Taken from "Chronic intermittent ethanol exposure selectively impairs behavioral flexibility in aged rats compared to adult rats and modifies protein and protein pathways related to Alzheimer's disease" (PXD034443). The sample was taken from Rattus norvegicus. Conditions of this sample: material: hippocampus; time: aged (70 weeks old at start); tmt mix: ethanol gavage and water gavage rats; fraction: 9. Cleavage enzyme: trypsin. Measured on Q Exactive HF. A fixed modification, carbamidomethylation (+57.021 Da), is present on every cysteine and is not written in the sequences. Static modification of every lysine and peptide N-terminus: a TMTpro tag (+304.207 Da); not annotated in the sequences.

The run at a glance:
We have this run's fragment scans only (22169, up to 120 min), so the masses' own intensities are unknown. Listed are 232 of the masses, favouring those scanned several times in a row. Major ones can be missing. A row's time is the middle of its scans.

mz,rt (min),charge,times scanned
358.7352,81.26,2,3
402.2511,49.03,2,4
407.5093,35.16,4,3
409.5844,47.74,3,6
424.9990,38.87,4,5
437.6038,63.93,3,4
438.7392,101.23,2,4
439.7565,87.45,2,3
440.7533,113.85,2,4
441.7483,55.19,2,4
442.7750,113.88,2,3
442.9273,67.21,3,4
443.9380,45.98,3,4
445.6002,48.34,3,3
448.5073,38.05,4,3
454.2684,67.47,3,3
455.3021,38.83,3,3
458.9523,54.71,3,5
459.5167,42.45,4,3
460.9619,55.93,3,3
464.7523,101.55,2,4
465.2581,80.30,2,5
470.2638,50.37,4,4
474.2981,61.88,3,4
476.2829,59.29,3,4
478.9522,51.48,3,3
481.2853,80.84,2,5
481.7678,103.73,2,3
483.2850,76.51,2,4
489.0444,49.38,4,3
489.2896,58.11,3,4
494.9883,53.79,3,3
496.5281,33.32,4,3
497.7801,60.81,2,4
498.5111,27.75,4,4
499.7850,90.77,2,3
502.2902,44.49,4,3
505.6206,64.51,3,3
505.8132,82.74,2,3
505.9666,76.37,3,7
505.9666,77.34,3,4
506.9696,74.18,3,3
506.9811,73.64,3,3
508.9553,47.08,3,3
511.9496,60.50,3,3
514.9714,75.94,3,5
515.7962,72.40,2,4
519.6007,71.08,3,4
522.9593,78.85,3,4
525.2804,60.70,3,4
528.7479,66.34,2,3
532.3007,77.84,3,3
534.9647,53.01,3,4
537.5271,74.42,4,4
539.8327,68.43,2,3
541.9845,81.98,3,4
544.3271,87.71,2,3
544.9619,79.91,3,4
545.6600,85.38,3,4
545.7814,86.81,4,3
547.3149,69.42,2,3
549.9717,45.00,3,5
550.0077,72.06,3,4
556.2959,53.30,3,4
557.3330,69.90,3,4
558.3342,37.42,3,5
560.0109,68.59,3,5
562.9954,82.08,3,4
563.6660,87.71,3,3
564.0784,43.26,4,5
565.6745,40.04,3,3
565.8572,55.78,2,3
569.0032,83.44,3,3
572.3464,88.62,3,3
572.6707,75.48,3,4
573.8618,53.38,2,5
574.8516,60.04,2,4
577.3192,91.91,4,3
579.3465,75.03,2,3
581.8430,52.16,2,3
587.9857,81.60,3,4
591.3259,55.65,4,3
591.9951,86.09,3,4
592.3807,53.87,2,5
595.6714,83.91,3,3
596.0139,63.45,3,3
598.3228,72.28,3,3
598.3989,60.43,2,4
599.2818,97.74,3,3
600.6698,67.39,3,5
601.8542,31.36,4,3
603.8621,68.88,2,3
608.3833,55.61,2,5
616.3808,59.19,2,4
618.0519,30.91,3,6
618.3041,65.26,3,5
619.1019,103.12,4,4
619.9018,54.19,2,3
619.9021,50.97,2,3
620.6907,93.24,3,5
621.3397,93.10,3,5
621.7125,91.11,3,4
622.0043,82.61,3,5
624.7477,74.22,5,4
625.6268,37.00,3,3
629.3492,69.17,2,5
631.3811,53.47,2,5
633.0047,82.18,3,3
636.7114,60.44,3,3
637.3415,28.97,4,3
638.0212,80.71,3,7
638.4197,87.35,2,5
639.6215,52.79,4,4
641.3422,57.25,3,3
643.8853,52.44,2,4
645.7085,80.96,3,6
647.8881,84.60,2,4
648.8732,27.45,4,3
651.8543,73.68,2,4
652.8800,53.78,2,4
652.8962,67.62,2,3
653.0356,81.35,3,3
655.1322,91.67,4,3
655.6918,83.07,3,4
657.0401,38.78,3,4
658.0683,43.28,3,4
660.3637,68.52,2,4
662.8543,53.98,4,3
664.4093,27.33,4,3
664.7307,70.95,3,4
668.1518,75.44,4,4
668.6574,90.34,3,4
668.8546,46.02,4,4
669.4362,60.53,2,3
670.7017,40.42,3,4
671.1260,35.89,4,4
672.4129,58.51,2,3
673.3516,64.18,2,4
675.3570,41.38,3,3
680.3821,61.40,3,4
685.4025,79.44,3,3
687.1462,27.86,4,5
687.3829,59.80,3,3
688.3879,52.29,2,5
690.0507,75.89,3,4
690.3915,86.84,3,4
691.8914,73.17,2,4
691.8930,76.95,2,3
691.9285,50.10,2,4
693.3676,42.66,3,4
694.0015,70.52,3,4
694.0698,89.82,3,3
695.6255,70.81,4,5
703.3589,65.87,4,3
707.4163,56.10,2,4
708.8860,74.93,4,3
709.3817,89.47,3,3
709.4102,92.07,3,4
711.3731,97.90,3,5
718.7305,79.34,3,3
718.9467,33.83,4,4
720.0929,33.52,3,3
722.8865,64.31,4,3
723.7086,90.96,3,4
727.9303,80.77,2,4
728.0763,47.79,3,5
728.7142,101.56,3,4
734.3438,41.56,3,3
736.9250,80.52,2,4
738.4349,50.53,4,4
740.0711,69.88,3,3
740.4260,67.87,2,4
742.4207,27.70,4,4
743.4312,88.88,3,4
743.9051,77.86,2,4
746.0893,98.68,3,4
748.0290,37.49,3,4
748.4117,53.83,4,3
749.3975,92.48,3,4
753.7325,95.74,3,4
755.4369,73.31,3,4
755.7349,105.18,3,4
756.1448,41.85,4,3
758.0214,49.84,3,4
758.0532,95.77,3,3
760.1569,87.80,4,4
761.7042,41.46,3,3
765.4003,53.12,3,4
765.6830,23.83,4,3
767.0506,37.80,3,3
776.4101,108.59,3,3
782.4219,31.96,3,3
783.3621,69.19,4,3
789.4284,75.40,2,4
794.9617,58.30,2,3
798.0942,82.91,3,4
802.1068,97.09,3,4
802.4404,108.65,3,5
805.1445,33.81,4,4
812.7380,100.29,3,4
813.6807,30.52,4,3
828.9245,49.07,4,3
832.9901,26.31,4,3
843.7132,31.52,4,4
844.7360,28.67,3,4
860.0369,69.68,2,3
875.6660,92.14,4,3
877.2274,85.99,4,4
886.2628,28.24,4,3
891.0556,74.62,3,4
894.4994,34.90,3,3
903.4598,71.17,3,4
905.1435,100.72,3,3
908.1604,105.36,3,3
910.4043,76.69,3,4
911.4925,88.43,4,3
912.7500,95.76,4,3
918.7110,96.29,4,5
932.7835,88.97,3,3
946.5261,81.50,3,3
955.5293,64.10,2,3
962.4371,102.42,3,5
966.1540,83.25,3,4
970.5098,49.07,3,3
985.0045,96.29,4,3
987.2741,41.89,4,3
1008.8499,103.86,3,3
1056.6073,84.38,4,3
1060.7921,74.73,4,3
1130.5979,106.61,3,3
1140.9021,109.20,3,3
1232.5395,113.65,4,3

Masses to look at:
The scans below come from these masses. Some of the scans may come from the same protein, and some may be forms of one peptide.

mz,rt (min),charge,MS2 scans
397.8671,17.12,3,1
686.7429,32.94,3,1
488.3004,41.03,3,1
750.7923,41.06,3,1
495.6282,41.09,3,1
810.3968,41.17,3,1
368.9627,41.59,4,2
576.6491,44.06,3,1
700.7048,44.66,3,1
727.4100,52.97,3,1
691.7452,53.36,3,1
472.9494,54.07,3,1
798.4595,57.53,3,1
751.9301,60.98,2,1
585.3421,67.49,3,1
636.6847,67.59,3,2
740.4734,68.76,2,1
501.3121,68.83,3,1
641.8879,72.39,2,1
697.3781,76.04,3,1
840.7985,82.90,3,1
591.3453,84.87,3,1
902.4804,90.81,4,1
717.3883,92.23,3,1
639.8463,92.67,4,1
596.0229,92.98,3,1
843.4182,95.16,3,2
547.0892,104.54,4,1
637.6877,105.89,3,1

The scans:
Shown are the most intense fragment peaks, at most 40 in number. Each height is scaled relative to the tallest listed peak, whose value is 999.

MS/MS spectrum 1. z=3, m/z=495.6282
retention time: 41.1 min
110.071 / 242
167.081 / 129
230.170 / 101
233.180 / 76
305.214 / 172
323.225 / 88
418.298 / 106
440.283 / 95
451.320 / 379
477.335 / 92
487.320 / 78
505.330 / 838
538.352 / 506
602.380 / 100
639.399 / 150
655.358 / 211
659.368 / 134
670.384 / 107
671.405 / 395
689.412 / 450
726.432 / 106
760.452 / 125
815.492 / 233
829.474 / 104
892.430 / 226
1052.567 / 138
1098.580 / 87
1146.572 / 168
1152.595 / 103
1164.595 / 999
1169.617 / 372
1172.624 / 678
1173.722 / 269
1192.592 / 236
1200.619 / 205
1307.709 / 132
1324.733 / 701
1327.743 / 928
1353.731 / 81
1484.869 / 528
Assigned peaks: no assignments
Peptide call: unidentified

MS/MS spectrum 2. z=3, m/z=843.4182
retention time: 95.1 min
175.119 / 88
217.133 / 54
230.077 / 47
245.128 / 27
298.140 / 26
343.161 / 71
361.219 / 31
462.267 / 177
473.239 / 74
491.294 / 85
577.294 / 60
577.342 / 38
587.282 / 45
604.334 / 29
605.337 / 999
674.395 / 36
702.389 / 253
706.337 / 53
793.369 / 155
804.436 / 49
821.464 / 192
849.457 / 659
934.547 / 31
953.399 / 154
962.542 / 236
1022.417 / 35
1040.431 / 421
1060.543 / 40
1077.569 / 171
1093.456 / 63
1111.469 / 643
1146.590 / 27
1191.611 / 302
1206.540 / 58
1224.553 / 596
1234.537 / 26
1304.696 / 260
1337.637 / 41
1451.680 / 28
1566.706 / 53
Assigned peaks:
175.119	y_1 +R
361.219	y_3 +SV
462.267	y_4 +T
577.294	y_5 +D
706.337	y_6 +E
793.369	y_7 +S
953.399	y_8 +C
1040.431	y_9 +S
1111.469	y_10 +A
1224.553	y_11 +I
1337.637	y_12 +I
1451.680	y_13 +N
1566.706	y_14 +D
491.294	b_1 +W
605.337	b_2 +N
702.389	b_3 +P
849.457	b_4 +F
962.542	b_5 +I
1077.569	b_6 +D
1191.611	b_7 +N
1304.696	b_8 +I
1022.417	y_9-H2O
1093.456	y_10-H2O
1206.540	y_11-H2O
1060.543	b_6-NH3
577.342	a_2
674.395	a_3
821.464	a_4
934.547	a_5
217.133	int PF-CO
230.077	int DN
245.128	int PF
343.161	int IDN
473.239	int PFID
587.282	int PFIDN
Peptide call: WNPFIDNIIASCSEDTSVR (99%)

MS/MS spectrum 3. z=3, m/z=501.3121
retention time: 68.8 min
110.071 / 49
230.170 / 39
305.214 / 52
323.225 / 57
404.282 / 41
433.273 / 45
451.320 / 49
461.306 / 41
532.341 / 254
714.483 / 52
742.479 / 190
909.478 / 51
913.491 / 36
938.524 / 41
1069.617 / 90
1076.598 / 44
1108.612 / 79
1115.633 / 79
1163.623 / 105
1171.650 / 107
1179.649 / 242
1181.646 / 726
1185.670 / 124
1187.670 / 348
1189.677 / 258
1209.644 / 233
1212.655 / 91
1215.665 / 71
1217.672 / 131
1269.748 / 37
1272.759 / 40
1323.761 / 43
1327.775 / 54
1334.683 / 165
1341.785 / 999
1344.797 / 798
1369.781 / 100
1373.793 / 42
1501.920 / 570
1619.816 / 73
Assigned peaks:
451.320	y_1 +K
433.273	b_1 +Q
938.524	b_5
1501.920	precursor
305.214	whole tag
Peptide call: QLQLELK with a sodium ion in place of a proton (+21.982 Da) (unlocalised) (35%)

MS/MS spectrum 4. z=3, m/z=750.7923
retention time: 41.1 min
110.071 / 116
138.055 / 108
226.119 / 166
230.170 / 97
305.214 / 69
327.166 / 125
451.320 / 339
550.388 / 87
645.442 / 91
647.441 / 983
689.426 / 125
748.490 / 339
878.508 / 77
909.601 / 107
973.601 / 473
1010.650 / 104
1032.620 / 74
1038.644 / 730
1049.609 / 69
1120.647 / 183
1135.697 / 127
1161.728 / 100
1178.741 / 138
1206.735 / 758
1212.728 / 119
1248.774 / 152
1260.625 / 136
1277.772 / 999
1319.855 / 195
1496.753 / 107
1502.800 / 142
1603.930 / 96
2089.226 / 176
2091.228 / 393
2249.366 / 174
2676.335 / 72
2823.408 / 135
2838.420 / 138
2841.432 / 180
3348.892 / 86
Assigned peaks:
451.320	y_1 +K
550.388	y_2 +V
647.441	y_3 +P
748.490	y_4 +T
973.601	y_6 +PQ
1212.728	y_9 +PAA
909.601	b_3 +TKA
1038.644	b_4 +E
1135.697	b_5 +P
1206.735	b_6 +A
1277.772	b_7 +A
1603.930	b_10 +PQT
1010.650	a_4
1178.741	a_6
226.119	int PQ
327.166	int PQT
305.214	whole tag
Peptide call: TKAEPAAPQTPVK (99%)

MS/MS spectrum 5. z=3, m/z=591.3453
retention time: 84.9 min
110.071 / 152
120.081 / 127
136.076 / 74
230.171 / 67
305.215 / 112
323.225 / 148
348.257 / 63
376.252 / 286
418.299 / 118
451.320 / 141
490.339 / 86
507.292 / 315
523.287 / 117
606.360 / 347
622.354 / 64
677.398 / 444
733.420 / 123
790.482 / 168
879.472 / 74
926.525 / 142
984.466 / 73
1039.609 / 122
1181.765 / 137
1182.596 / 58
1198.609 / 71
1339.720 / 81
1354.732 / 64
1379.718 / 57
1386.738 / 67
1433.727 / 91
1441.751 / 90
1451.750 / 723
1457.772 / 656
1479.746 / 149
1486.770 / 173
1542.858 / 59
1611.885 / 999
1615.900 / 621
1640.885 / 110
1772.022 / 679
Assigned peaks:
451.320	y_1 +K
926.525	y_6
1039.609	y_7 +I
1354.732	y_9 +WE
418.299	b_1 +I
733.420	b_3 +WE
1772.022	precursor
305.215	whole tag
Peptide call: IWEIPEGGLK with a sodium ion in place of a proton (+21.982 Da) (unlocalised) (40%)

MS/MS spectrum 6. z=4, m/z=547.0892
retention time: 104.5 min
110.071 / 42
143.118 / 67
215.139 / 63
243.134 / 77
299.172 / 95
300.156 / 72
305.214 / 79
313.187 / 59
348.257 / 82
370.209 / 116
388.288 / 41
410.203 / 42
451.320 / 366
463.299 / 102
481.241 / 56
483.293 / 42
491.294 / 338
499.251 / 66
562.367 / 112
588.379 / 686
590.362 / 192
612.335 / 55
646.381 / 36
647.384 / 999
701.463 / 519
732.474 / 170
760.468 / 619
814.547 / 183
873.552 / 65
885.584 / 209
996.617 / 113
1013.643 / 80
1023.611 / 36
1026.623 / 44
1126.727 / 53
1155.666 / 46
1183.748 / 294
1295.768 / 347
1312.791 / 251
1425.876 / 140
Assigned peaks:
451.320	y_1 +K
588.379	y_2 +H
701.463	y_3 +L
814.547	y_4 +I
885.584	y_5 +A
1013.643	y_6 +Q
1126.727	y_7 +L
1183.748	y_8 +G
1312.791	y_9 +E
1425.876	y_10 +L
491.294	b_1 +W
590.362	b_2 +V
647.384	b_3 +G
760.468	b_4 +I
873.552	b_5 +L
996.617	y_6-NH3
1295.768	y_9-NH3
463.299	a_1
562.367	a_2
732.474	a_4
215.139	int LE-CO
243.134	int LE
299.172	int GLQ
300.156	int LEG
313.187	int LQA
370.209	int GLQA
110.071	imm H
305.214	whole tag
Peptide call: WVGILEGLQAILHK (99%)

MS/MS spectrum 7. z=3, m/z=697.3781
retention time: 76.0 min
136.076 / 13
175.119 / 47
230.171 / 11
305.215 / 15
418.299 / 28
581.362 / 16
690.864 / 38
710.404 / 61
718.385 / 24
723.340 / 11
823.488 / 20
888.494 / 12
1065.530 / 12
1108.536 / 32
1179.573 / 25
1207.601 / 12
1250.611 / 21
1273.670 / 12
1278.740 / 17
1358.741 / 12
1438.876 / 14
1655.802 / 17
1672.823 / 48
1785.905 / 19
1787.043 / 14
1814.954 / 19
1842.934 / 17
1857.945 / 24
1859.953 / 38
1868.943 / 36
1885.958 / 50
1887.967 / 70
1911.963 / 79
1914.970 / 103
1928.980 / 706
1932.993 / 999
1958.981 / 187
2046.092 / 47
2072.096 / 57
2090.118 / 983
Assigned peaks: no assignments
Peptide call: unassigned

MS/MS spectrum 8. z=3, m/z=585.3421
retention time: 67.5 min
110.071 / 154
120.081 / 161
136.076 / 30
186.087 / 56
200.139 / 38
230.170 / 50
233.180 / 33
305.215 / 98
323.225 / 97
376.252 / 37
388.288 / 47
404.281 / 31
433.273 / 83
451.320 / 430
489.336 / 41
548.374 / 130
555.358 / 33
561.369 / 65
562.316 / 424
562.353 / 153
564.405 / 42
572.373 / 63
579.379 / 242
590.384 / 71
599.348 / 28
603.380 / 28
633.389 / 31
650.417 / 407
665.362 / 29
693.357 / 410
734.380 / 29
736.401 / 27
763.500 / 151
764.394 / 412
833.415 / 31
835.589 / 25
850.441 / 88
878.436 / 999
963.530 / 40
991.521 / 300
Assigned peaks:
451.320	y_1 +K
579.379	y_2 +Q
650.417	y_3 +A
763.500	y_4 +L
433.273	b_1 +Q
562.316	b_2 +E
693.357	b_3 +M
764.394	b_4 +A
878.436	b_5 +N
991.521	b_6 +I
561.369	y_2-H2O
562.353	y_2-NH3
633.389	y_3-NH3
665.362	a_3
736.401	a_4
850.441	a_5
963.530	a_6
186.087	int AN
305.215	whole tag
Peptide call: QEMANILAQK (99%)

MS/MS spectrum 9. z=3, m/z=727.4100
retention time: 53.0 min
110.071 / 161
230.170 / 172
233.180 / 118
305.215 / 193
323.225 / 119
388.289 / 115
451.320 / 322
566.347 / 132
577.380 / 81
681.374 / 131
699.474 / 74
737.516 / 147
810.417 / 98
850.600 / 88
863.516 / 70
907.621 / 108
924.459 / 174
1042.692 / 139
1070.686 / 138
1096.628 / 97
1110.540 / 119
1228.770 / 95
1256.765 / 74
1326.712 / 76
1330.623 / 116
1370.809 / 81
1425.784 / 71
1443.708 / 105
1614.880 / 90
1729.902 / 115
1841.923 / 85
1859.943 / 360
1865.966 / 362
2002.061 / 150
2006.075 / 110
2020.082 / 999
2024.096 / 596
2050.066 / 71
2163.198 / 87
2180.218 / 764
Assigned peaks:
451.320	y_1 +K
566.347	y_2 +D
681.374	y_3 +D
810.417	y_4 +E
924.459	y_5 +N
1110.540	y_6 +W
1330.623	y_8 +GY
1443.708	y_9 +I
737.516	b_1 +K
850.600	b_2 +I
907.621	b_3 +G
1070.686	b_4 +Y
1256.765	b_5 +W
1370.809	b_6 +N
1614.880	b_8 +ED
1729.902	b_9 +D
1042.692	a_4
1228.770	a_5
2180.218	precursor
305.215	whole tag
Peptide call: KIGYWNEDDK (99%)

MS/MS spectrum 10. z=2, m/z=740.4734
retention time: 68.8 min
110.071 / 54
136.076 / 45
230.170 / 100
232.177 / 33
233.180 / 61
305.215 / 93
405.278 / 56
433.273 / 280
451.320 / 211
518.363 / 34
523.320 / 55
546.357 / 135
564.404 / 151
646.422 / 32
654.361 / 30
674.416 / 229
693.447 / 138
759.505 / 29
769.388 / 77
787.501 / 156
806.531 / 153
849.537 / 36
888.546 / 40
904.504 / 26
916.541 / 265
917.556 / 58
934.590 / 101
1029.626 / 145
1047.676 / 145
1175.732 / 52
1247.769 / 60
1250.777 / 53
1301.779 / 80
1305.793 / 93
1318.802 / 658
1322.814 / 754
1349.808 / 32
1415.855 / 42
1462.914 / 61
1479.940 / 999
Assigned peaks:
451.320	y_1 +K
564.404	y_2 +L
693.447	y_3 +E
806.531	y_4 +L
934.590	y_5 +Q
1047.676	y_6 +L
433.273	b_1 +Q
546.357	b_2 +L
674.416	b_3 +Q
787.501	b_4 +L
916.541	b_5 +E
1029.626	b_6 +L
917.556	y_5-NH3
405.278	a_1
518.363	a_2
646.422	a_3
759.505	a_4
888.546	a_5
1479.940	precursor
305.215	whole tag
Peptide call: QLQLELK (99%)

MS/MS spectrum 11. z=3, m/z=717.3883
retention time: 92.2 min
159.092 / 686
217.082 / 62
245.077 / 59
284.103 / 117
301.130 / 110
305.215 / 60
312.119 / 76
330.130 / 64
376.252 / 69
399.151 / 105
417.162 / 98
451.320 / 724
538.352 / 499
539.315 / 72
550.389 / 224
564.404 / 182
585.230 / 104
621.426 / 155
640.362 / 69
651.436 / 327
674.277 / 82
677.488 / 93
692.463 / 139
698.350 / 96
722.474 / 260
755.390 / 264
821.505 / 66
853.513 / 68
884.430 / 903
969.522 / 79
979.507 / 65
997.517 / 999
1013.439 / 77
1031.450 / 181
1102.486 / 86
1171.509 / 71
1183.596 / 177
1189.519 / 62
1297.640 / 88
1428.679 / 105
Assigned peaks:
451.320	y_1 +K
538.352	y_2 +S
651.436	y_3 +L
722.474	y_4 +A
853.513	y_5 +M
376.252	b_1 +A
539.315	b_2 +Y
640.362	b_3 +T
755.390	b_4 +D
884.430	b_5 +E
997.517	b_6 +L
1183.596	b_7 +W
1297.640	b_8 +N
1428.679	b_9 +M
979.507	b_6-H2O
969.522	a_6
217.082	int TD
245.077	int DE
301.130	int WN
159.092	imm W
305.215	whole tag
Peptide call: AYTDELWNMALSK (99%)

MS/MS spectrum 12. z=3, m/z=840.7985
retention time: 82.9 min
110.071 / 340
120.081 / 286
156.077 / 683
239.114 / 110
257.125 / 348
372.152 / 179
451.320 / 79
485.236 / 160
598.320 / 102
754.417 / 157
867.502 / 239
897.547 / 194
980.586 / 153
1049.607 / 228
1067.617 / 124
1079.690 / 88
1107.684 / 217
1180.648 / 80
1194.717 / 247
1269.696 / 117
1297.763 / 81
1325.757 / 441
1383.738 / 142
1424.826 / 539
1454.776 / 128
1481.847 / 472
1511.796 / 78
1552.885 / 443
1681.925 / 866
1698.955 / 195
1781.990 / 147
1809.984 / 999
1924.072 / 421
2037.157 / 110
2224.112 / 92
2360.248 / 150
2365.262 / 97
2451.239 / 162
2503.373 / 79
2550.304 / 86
Assigned peaks:
156.077	y_1 +H
257.125	y_2 +T
372.152	y_3 +D
485.236	y_4 +L
598.320	y_5 +L
897.547	b_2 +CK
1107.684	b_4 +PI
1194.717	b_5 +S
1325.757	b_6 +M
1424.826	b_7 +V
1481.847	b_8 +G
1552.885	b_9 +A
1681.925	b_10 +E
1809.984	b_11 +Q
239.114	y_2-H2O
1079.690	a_4
1297.763	a_6
1781.990	a_11
110.071	imm H
Peptide call: CKPISMVGAEQLLLDTH (99%)

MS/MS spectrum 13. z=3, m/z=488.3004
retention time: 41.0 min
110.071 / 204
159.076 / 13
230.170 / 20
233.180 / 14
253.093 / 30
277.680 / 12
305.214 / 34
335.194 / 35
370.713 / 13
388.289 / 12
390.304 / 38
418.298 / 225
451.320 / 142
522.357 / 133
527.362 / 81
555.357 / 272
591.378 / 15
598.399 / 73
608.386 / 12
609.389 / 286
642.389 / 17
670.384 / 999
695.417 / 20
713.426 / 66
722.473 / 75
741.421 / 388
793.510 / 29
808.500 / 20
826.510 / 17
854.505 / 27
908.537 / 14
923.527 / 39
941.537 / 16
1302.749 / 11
Assigned peaks:
451.320	y_1 +K
522.357	y_2 +A
609.389	y_3 +S
722.473	y_4 +L
793.510	y_5 +A
908.537	y_6 +D
418.298	b_1 +L
555.357	b_2 +H
670.384	b_3 +D
741.421	b_4 +A
854.505	b_5 +L
941.537	b_6 +S
591.378	y_3-H2O
923.527	b_6-H2O
390.304	a_1
527.362	a_2
642.389	a_3
713.426	a_4
826.510	a_5
159.076	int SA
253.093	int HD
110.071	imm H
305.214	whole tag
Peptide call: LHDALSAK (99%)

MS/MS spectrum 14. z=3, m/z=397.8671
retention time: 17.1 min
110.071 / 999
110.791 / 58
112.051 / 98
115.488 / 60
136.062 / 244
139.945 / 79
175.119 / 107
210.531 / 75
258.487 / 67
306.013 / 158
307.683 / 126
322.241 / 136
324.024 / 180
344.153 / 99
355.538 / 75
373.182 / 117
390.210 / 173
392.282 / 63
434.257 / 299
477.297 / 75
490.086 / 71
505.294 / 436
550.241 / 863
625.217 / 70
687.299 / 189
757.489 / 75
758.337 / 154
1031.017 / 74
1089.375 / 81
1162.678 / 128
Assigned peaks:
175.119	y_1 +R
390.210	y_3 +QS
550.241	y_4 +C
687.299	y_5 +H
344.153	y_5^2+
758.337	y_6 +A
434.257	b_1 +E
505.294	b_2 +A
373.182	y_3-NH3
477.297	a_2
110.071	imm H
Peptide call: EAHCQSR (99%)

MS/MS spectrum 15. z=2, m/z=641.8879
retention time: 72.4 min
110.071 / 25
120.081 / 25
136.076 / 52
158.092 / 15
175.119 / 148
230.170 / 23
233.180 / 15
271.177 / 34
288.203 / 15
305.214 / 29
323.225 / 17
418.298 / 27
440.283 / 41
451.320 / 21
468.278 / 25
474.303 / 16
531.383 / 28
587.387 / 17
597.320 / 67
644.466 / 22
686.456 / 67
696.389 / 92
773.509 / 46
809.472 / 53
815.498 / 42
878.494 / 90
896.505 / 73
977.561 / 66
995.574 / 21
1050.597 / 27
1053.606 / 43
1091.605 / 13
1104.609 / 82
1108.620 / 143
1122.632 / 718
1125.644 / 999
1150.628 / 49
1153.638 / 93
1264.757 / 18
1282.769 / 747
Assigned peaks:
175.119	y_1 +R
288.203	y_2 +I
474.303	y_4 +SV
587.387	y_5 +L
686.456	y_6 +V
815.498	y_7 +E
468.278	b_1 +Y
597.320	b_2 +E
696.389	b_3 +V
809.472	b_4 +L
896.505	b_5 +S
995.574	b_6 +V
158.092	y_1-NH3
271.177	y_2-NH3
878.494	b_5-H2O
977.561	b_6-H2O
440.283	a_1
1282.769	precursor
136.076	imm Y
305.214	whole tag
Peptide call: YEVLSVIR (99%)

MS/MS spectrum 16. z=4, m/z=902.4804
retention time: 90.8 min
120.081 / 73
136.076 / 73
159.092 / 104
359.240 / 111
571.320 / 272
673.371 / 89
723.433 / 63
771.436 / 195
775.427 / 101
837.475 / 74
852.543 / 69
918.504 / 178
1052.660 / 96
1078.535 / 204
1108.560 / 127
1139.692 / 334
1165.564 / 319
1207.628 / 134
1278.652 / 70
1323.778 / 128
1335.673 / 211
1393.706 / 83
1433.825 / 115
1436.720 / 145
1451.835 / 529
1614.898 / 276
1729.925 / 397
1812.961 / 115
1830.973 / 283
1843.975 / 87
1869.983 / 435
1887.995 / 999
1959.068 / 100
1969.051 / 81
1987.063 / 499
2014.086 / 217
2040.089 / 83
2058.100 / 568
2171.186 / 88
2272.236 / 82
Assigned peaks:
359.240	y_3 +LAR
571.320	y_5 +PD
771.436	y_7 +VT
918.504	y_8 +F
1078.535	y_9 +C
1165.564	y_10 +S
1278.652	y_11 +L
1335.673	y_12 +G
1436.720	y_13 +T
852.543	b_2 +KD
1052.660	b_4 +LS
1139.692	b_5 +S
1323.778	b_7 +PS
1451.835	b_8 +Q
1614.898	b_9 +Y
1729.925	b_10 +D
1830.973	b_11 +T
1887.995	b_12 +G
1987.063	b_13 +V
2058.100	b_14 +A
2171.186	b_15 +L
2272.236	b_16 +T
1433.825	b_8-H2O
1812.961	b_11-H2O
1869.983	b_12-H2O
1969.051	b_13-H2O
2040.089	b_14-H2O
1959.068	a_13
120.081	imm F
136.076	imm Y
Peptide call: KDLSSPSQYDTGVALTGLSCFVTPDLAR (99%)

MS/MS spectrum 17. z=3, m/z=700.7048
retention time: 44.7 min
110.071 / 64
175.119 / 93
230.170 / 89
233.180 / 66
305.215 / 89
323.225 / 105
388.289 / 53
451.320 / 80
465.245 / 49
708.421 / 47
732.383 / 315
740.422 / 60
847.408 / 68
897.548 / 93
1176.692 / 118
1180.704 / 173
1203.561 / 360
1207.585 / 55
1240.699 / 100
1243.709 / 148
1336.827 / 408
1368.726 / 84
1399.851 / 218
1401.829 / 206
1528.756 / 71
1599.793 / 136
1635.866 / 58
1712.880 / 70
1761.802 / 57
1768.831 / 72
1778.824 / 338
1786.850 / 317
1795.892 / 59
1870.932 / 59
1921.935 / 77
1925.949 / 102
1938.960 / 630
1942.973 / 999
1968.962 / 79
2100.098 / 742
Assigned peaks:
175.119	y_1 +R
732.383	y_6
847.408	y_7 +D
1203.561	y_10 +PCV
1635.866	y_11 +K
465.245	b_1 +C
897.548	b_2 +K
1368.726	b_6
1528.756	b_7 +C
1599.793	b_8 +A
1712.880	b_9 +L
2100.098	precursor
305.215	whole tag
Peptide call: CKPCVDCALVNR (99%)

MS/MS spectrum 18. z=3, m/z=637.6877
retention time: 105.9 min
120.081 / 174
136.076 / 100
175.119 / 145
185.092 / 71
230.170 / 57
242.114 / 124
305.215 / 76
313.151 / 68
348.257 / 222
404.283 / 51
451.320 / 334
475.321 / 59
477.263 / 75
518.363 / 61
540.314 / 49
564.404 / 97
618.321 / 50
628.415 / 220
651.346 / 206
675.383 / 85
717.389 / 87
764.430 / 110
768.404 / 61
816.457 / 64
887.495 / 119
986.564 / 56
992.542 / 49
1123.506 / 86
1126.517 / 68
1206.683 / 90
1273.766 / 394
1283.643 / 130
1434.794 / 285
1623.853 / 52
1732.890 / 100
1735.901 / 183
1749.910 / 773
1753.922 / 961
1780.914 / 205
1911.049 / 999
Assigned peaks:
175.119	y_1 +R
651.346	y_5
764.430	y_6 +L
618.321	y_10^2+
768.404	y_13^2+ +SGR
348.257	a_1
Peptide call: ASGRQSQQLLHPER (35%) or GDVENTILDILGGLR with a sodium ion in place of a proton (+21.982 Da); the site is not settled (25%)
The evidence is split between these peptides.

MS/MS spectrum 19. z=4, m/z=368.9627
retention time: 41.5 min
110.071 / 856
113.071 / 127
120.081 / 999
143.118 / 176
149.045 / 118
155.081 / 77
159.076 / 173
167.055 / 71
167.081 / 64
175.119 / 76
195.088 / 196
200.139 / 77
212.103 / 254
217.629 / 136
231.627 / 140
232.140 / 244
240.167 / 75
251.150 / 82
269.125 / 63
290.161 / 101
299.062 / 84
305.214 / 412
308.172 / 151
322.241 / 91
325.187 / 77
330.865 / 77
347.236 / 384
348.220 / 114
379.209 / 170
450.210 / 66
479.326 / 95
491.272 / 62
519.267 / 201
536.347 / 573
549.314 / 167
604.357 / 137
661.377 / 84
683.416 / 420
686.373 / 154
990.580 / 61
Assigned peaks:
175.119	y_1 +R
232.140	y_2 +G
379.209	y_3 +F
549.314	y_5 +GL
686.373	y_6 +H
491.272	b_7^2+
269.125	int GPN
308.172	int LHG
325.187	int PNL
519.267	int PNLHG
110.071	imm H
120.081	imm F
305.214	whole tag
Peptide call: TGPNLHGLFGR (99%)

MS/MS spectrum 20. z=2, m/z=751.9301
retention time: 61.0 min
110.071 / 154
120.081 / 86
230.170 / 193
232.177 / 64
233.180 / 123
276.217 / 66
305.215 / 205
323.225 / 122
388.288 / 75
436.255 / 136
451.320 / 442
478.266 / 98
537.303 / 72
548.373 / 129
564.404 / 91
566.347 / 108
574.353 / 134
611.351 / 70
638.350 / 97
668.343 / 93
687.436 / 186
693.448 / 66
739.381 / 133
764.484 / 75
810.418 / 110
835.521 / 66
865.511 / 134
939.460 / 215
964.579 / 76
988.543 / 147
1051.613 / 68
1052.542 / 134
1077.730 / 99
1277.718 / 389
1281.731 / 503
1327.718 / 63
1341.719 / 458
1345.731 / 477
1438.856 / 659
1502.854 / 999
Assigned peaks:
451.320	y_1 +K
566.347	y_2 +D
865.511	y_4 +IW
964.579	y_5 +V
1051.613	y_6 +S
638.350	b_3 +M[Oxidation]SV
1052.542	b_6 +IWD
574.353	b_3-CH4SO
687.436	b_4-CH4SO
988.543	b_6-CH4SO
1502.854	precursor
305.215	whole tag
Peptide call: M[Oxidation]SVIWDK (90%)

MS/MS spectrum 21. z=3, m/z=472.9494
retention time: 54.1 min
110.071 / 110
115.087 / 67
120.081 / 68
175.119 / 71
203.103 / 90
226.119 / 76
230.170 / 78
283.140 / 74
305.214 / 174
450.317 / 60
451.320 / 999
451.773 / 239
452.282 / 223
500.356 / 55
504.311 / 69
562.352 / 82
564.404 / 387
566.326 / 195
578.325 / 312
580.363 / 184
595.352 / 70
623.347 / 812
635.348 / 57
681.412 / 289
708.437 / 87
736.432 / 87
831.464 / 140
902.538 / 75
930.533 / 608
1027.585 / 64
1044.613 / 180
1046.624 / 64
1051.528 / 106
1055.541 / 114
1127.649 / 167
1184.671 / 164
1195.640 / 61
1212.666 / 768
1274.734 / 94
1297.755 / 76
Assigned peaks:
451.320	y_1 +K
580.363	y_2 +E
681.412	y_3 +T
452.282	b_1 +F
566.326	b_2 +N
623.347	b_3 +G
736.432	b_4 +I
562.352	y_2-H2O
595.352	a_3
708.437	a_4
120.081	imm F
305.214	whole tag
Peptide call: FNGITEK (99%)

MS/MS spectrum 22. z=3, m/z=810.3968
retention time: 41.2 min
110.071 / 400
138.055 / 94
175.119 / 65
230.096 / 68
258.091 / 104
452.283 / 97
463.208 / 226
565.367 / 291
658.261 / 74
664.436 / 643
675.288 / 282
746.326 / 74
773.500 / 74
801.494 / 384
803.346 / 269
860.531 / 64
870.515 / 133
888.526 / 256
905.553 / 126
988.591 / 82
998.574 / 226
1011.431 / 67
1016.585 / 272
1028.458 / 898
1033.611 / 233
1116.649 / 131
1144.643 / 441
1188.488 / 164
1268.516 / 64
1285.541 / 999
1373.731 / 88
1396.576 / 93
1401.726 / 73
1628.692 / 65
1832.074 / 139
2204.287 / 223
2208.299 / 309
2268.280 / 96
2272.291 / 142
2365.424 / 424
Assigned peaks:
175.119	y_1 +R
463.208	y_3 +CQ
675.288	y_5 +PD
746.326	y_6 +A
803.346	y_7 +G
1028.458	y_9 +PQ
1188.488	y_10 +C
1285.541	y_11 +P
1628.692	y_14 +SQQ
452.283	b_1 +F
565.367	b_2 +L
664.436	b_3 +V
801.494	b_4 +H
888.526	b_5 +S
1016.585	b_6 +Q
1144.643	b_7 +Q
1401.726	b_9 +PC
658.261	y_5-NH3
1011.431	y_9-NH3
1268.516	y_11-NH3
1396.576	y_12-NH3
870.515	b_5-H2O
998.574	b_6-H2O
773.500	a_4
860.531	a_5
988.591	a_6
1116.649	a_7
1373.731	a_9
230.096	int PC-CO
258.091	int PC
110.071	imm H
Peptide call: FLVHSQQPCPQGAPDCQR (99%)

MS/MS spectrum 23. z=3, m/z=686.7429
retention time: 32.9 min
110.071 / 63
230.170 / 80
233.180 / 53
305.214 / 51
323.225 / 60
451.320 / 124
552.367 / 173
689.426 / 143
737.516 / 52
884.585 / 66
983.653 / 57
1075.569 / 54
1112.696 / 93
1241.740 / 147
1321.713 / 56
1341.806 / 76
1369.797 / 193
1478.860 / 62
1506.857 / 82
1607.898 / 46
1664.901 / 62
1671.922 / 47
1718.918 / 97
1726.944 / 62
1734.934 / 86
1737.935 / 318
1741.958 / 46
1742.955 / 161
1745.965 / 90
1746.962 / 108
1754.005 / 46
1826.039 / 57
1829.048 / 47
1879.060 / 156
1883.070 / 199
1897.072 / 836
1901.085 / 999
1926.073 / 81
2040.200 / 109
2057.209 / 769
Assigned peaks:
451.320	y_1 +K
552.367	y_2 +T
689.426	y_3 +H
1075.569	y_6 +EEQ
1321.713	y_8 +FV
737.516	b_1 +K
884.585	b_2 +F
983.653	b_3 +V
1112.696	b_4 +E
1241.740	b_5 +E
1369.797	b_6 +Q
1506.857	b_7 +H
1607.898	b_8 +T
1341.806	a_6
1478.860	a_7
110.071	imm H
305.214	whole tag
Peptide call: KFVEEQHTK (99%)

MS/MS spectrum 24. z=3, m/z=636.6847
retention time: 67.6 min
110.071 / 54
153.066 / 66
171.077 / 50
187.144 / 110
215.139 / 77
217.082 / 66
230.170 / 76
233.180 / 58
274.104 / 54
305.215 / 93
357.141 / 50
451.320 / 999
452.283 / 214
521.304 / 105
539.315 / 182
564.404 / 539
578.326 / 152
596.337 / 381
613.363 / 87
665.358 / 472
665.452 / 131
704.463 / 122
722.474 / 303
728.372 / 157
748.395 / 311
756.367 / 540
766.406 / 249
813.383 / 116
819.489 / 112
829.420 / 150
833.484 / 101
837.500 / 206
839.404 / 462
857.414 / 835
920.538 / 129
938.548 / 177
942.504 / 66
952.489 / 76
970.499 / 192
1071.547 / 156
Assigned peaks:
451.320	y_1 +K
564.404	y_2 +L
665.452	y_3 +T
722.474	y_4 +G
837.500	y_5 +D
938.548	y_6 +T
452.283	b_1 +F
539.315	b_2 +S
596.337	b_3 +G
756.367	b_4 +C
857.414	b_5 +T
970.499	b_6 +L
1071.547	b_7 +T
704.463	y_4-H2O
819.489	y_5-H2O
920.538	y_6-H2O
521.304	b_2-H2O
578.326	b_3-H2O
839.404	b_5-H2O
952.489	b_6-H2O
728.372	a_4
829.420	a_5
942.504	a_6
187.144	int TL-CO
215.139	int TL
217.082	int TD
274.104	int TDG
305.215	whole tag
Peptide call: FSGCTLTDGTLK (99%)

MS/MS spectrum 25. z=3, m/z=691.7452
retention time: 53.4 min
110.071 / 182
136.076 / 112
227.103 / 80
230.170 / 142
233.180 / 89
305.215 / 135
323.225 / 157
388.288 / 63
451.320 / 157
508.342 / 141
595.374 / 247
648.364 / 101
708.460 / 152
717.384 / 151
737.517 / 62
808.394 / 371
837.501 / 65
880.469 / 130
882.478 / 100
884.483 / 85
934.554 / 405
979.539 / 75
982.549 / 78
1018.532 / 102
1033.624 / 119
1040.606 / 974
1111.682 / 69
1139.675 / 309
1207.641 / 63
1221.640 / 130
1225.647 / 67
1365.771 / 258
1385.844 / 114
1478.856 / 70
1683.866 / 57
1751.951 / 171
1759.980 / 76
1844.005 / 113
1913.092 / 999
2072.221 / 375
Assigned peaks:
451.320	y_1 +K
508.342	y_2 +G
595.374	y_3 +S
708.460	y_4 +I
837.501	y_5 +E
934.554	y_6 +P
1033.624	y_7 +V
737.517	b_1 +K
1040.606	b_4 +MGD
1139.675	b_5 +V
1365.771	b_7 +PE
1478.856	b_8 +I
1111.682	a_5
227.103	int PE
305.215	whole tag
Peptide call: KMGDVPEISGK (99%)

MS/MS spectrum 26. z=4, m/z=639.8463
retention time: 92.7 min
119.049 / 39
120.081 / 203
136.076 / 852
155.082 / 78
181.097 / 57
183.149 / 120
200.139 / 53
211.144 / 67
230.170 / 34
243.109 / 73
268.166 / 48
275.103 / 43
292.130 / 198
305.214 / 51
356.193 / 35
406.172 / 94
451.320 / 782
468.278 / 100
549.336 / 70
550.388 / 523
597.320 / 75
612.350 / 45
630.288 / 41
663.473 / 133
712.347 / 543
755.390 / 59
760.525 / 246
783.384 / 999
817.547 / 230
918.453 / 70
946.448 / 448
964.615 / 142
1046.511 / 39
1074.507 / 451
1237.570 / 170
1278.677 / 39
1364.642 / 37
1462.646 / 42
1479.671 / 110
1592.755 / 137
Assigned peaks:
451.320	y_1 +K
550.388	y_2 +V
663.473	y_3 +L
760.525	y_4 +P
817.547	y_5 +G
964.615	y_6 +F
468.278	b_1 +Y
597.320	b_2 +E
712.347	b_3 +D
783.384	b_4 +A
946.448	b_5 +Y
1074.507	b_6 +Q
1237.570	b_7 +Y
1479.671	b_9 +QN
1592.755	b_10 +I
1462.646	b_9-NH3
755.390	a_4
918.453	a_5
1046.511	a_6
1278.677	precursor^2+
155.082	int GP
183.149	int PL-CO
211.144	int PL
243.109	int QN
268.166	int GPL
292.130	int YQ
356.193	int QNI
406.172	int YQN
120.081	imm F
136.076	imm Y
305.214	whole tag
Peptide call: YEDAYQYQNIFGPLVK (99%)

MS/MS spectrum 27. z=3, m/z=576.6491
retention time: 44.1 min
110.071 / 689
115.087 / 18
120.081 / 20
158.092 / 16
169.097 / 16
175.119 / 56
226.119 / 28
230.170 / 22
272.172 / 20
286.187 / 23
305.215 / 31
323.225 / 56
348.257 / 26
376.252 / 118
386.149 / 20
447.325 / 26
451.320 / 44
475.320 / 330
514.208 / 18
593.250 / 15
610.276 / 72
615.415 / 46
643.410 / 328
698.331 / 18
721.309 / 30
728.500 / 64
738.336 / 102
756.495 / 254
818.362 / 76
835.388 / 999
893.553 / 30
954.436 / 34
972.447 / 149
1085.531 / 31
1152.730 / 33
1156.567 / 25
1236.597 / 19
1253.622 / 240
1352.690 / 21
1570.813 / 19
Assigned peaks:
175.119	y_1 +R
610.276	y_4 +CQF
738.336	y_5 +Q
835.388	y_6 +P
972.447	y_7 +H
1085.531	y_8 +L
1156.567	y_9 +A
1253.622	y_10 +P
1352.690	y_11 +V
376.252	b_1 +A
475.320	b_2 +V
643.410	b_4 +PA
756.495	b_5 +L
893.553	b_6 +H
158.092	y_1-NH3
593.250	y_4-NH3
721.309	y_5-NH3
818.362	y_6-NH3
1236.597	y_10-NH3
348.257	a_1
447.325	a_2
615.415	a_4
728.500	a_5
169.097	int PA
226.119	int PQ
386.149	int PQC
514.208	int PQCQ
110.071	imm H
120.081	imm F
305.215	whole tag
Peptide call: AVPALHPQCQFR (99%)

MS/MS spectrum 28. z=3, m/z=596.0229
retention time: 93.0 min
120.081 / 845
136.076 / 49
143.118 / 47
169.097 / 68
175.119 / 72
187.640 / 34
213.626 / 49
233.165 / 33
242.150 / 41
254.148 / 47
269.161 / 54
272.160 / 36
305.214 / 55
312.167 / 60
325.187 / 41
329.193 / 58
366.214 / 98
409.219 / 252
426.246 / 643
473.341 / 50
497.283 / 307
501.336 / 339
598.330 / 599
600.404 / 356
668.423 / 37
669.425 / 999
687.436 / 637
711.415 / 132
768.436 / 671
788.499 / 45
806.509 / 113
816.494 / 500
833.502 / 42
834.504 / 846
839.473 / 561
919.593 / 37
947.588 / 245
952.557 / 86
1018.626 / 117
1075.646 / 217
Assigned peaks:
175.119	y_1 +R
329.193	y_3 +PG
426.246	y_4 +P
213.626	y_4^2+
497.283	y_5 +A
598.330	y_6 +T
711.415	y_7 +I
768.436	y_8 +G
839.473	y_9 +A
952.557	y_10 +I
501.336	b_2 +PV
600.404	b_3 +V
687.436	b_4 +S
834.504	b_5 +F
947.588	b_6 +I
1018.626	b_7 +A
1075.646	b_8 +G
312.167	y_3-NH3
409.219	y_4-NH3
669.425	b_4-H2O
816.494	b_5-H2O
473.341	a_2
806.509	a_5
919.593	a_6
169.097	int AP
242.150	int IAG
254.148	int GIT-H2O
272.160	int GIT
120.081	imm F
305.214	whole tag
Peptide call: PVVSFIAGITAPPGR (99%)

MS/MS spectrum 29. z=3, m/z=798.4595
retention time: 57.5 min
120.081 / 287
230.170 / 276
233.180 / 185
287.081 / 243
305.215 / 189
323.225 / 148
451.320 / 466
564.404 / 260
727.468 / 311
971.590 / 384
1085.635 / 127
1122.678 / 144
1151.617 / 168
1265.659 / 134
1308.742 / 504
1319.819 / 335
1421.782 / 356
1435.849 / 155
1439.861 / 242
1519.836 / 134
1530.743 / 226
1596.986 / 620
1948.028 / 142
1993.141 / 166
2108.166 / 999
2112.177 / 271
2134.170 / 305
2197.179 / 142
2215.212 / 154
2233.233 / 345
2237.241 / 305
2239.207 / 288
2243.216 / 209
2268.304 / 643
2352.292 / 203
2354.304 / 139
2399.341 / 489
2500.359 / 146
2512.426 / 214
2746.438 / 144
Assigned peaks:
451.320	y_1 +K
564.404	y_2 +I
727.468	y_3 +Y
971.590	y_5 +PF
1085.635	y_6 +N
1122.678	b_4
1308.742	b_6 +AN[Deamidated]
1519.836	b_8 +NP
120.081	imm F
305.215	whole tag
Peptide call: KQEQAN[Deamidated]NPFYIK (98%)

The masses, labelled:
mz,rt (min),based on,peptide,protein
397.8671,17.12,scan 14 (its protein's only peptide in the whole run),EAHCQSR,Cacng8 (rests on one peptide)
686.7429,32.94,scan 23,KFVEEQHTK,Syap1
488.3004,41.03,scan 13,LHDALSAK,Fh
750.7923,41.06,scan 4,TKAEPAAPQTPVK,Myl6bl1
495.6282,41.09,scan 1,not assigned,-
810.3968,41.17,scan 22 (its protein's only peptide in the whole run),FLVHSQQPCPQGAPDCQR,Mmrn2 (rests on one peptide)
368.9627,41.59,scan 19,TGPNLHGLFGR,Cycs
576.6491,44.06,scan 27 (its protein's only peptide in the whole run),AVPALHPQCQFR,Has3 (rests on one peptide)
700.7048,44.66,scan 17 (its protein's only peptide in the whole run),CKPCVDCALVNR,Tnfrsf19 (rests on one peptide)
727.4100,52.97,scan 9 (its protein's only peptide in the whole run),KIGYWNEDDK,Gria1 (rests on one peptide)
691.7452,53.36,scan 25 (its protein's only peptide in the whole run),KMGDVPEISGK,Ubp1 (rests on one peptide)
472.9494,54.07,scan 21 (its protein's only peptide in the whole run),FNGITEK,Usp39 (rests on one peptide)
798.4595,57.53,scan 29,KQEQAN[Deamidated]NPFYIK,Ap3d1
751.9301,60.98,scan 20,M[Oxidation]SVIWDK,Dpysl2 (or a close relative)
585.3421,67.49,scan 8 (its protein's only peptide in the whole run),QEMANILAQK,Elmo1 (rests on one peptide)
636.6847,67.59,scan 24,FSGCTLTDGTLK,Vps53
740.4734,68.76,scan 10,QLQLELK,Coro2b
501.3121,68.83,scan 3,"QLQLELK plus a sodium ion in place of a proton (+21.982 Da), site not determined (only a guess)","Coro2b, if the peptide is right"
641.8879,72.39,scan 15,YEVLSVIR,Dpysl2
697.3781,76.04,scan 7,not assigned,-
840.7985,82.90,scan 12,CKPISMVGAEQLLLDTH,Vps53
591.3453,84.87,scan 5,"IWEIPEGGLK and a sodium ion in place of a proton (+21.982 Da), position not fixed by the fragments (only a guess)","Coro2b, if the peptide is right"
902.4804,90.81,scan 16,KDLSSPSQYDTGVALTGLSCFVTPDLAR,Ap3d1
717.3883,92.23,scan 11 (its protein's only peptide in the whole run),AYTDELWNMALSK,Exoc6 (rests on one peptide)
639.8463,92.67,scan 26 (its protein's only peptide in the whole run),YEDAYQYQNIFGPLVK,Upf1 (rests on one peptide)
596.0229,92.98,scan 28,PVVSFIAGITAPPGR,Suclg1
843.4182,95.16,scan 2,WNPFIDNIIASCSEDTSVR,Coro2b
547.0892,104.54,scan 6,WVGILEGLQAILHK,Cdc42bpb
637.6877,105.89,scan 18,ASGRQSQQLLHPER (only a guess),-

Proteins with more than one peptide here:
- Scans 2 and 10: 2 peptides of Coronin (Coro2b, F1LMV9). These scans cover residues 95-113 and 465-471 of its 480 residues. Scans 3 and 5 may belong here too.
- Scans 12 and 24: 2 peptides of Vacuolar protein sorting-associated protein 53 homolog (Vps53, A6HGU5). These scans cover residues 362-373 and 685-701 of its 832 residues.
- Scans 15 and 20: 2 peptides of Dihydropyrimidinase-related protein 2 (Dpysl2, P47942). These scans cover residues 182-189 and 362-368 of its 572 residues. 1 of the peptides could also come from a close relative.
- Scans 16 and 29: 2 peptides of AP-3 complex subunit delta-1 (Ap3d1, F7F0K5). These scans cover residues 118-145 and 673-684 of its 1204 residues.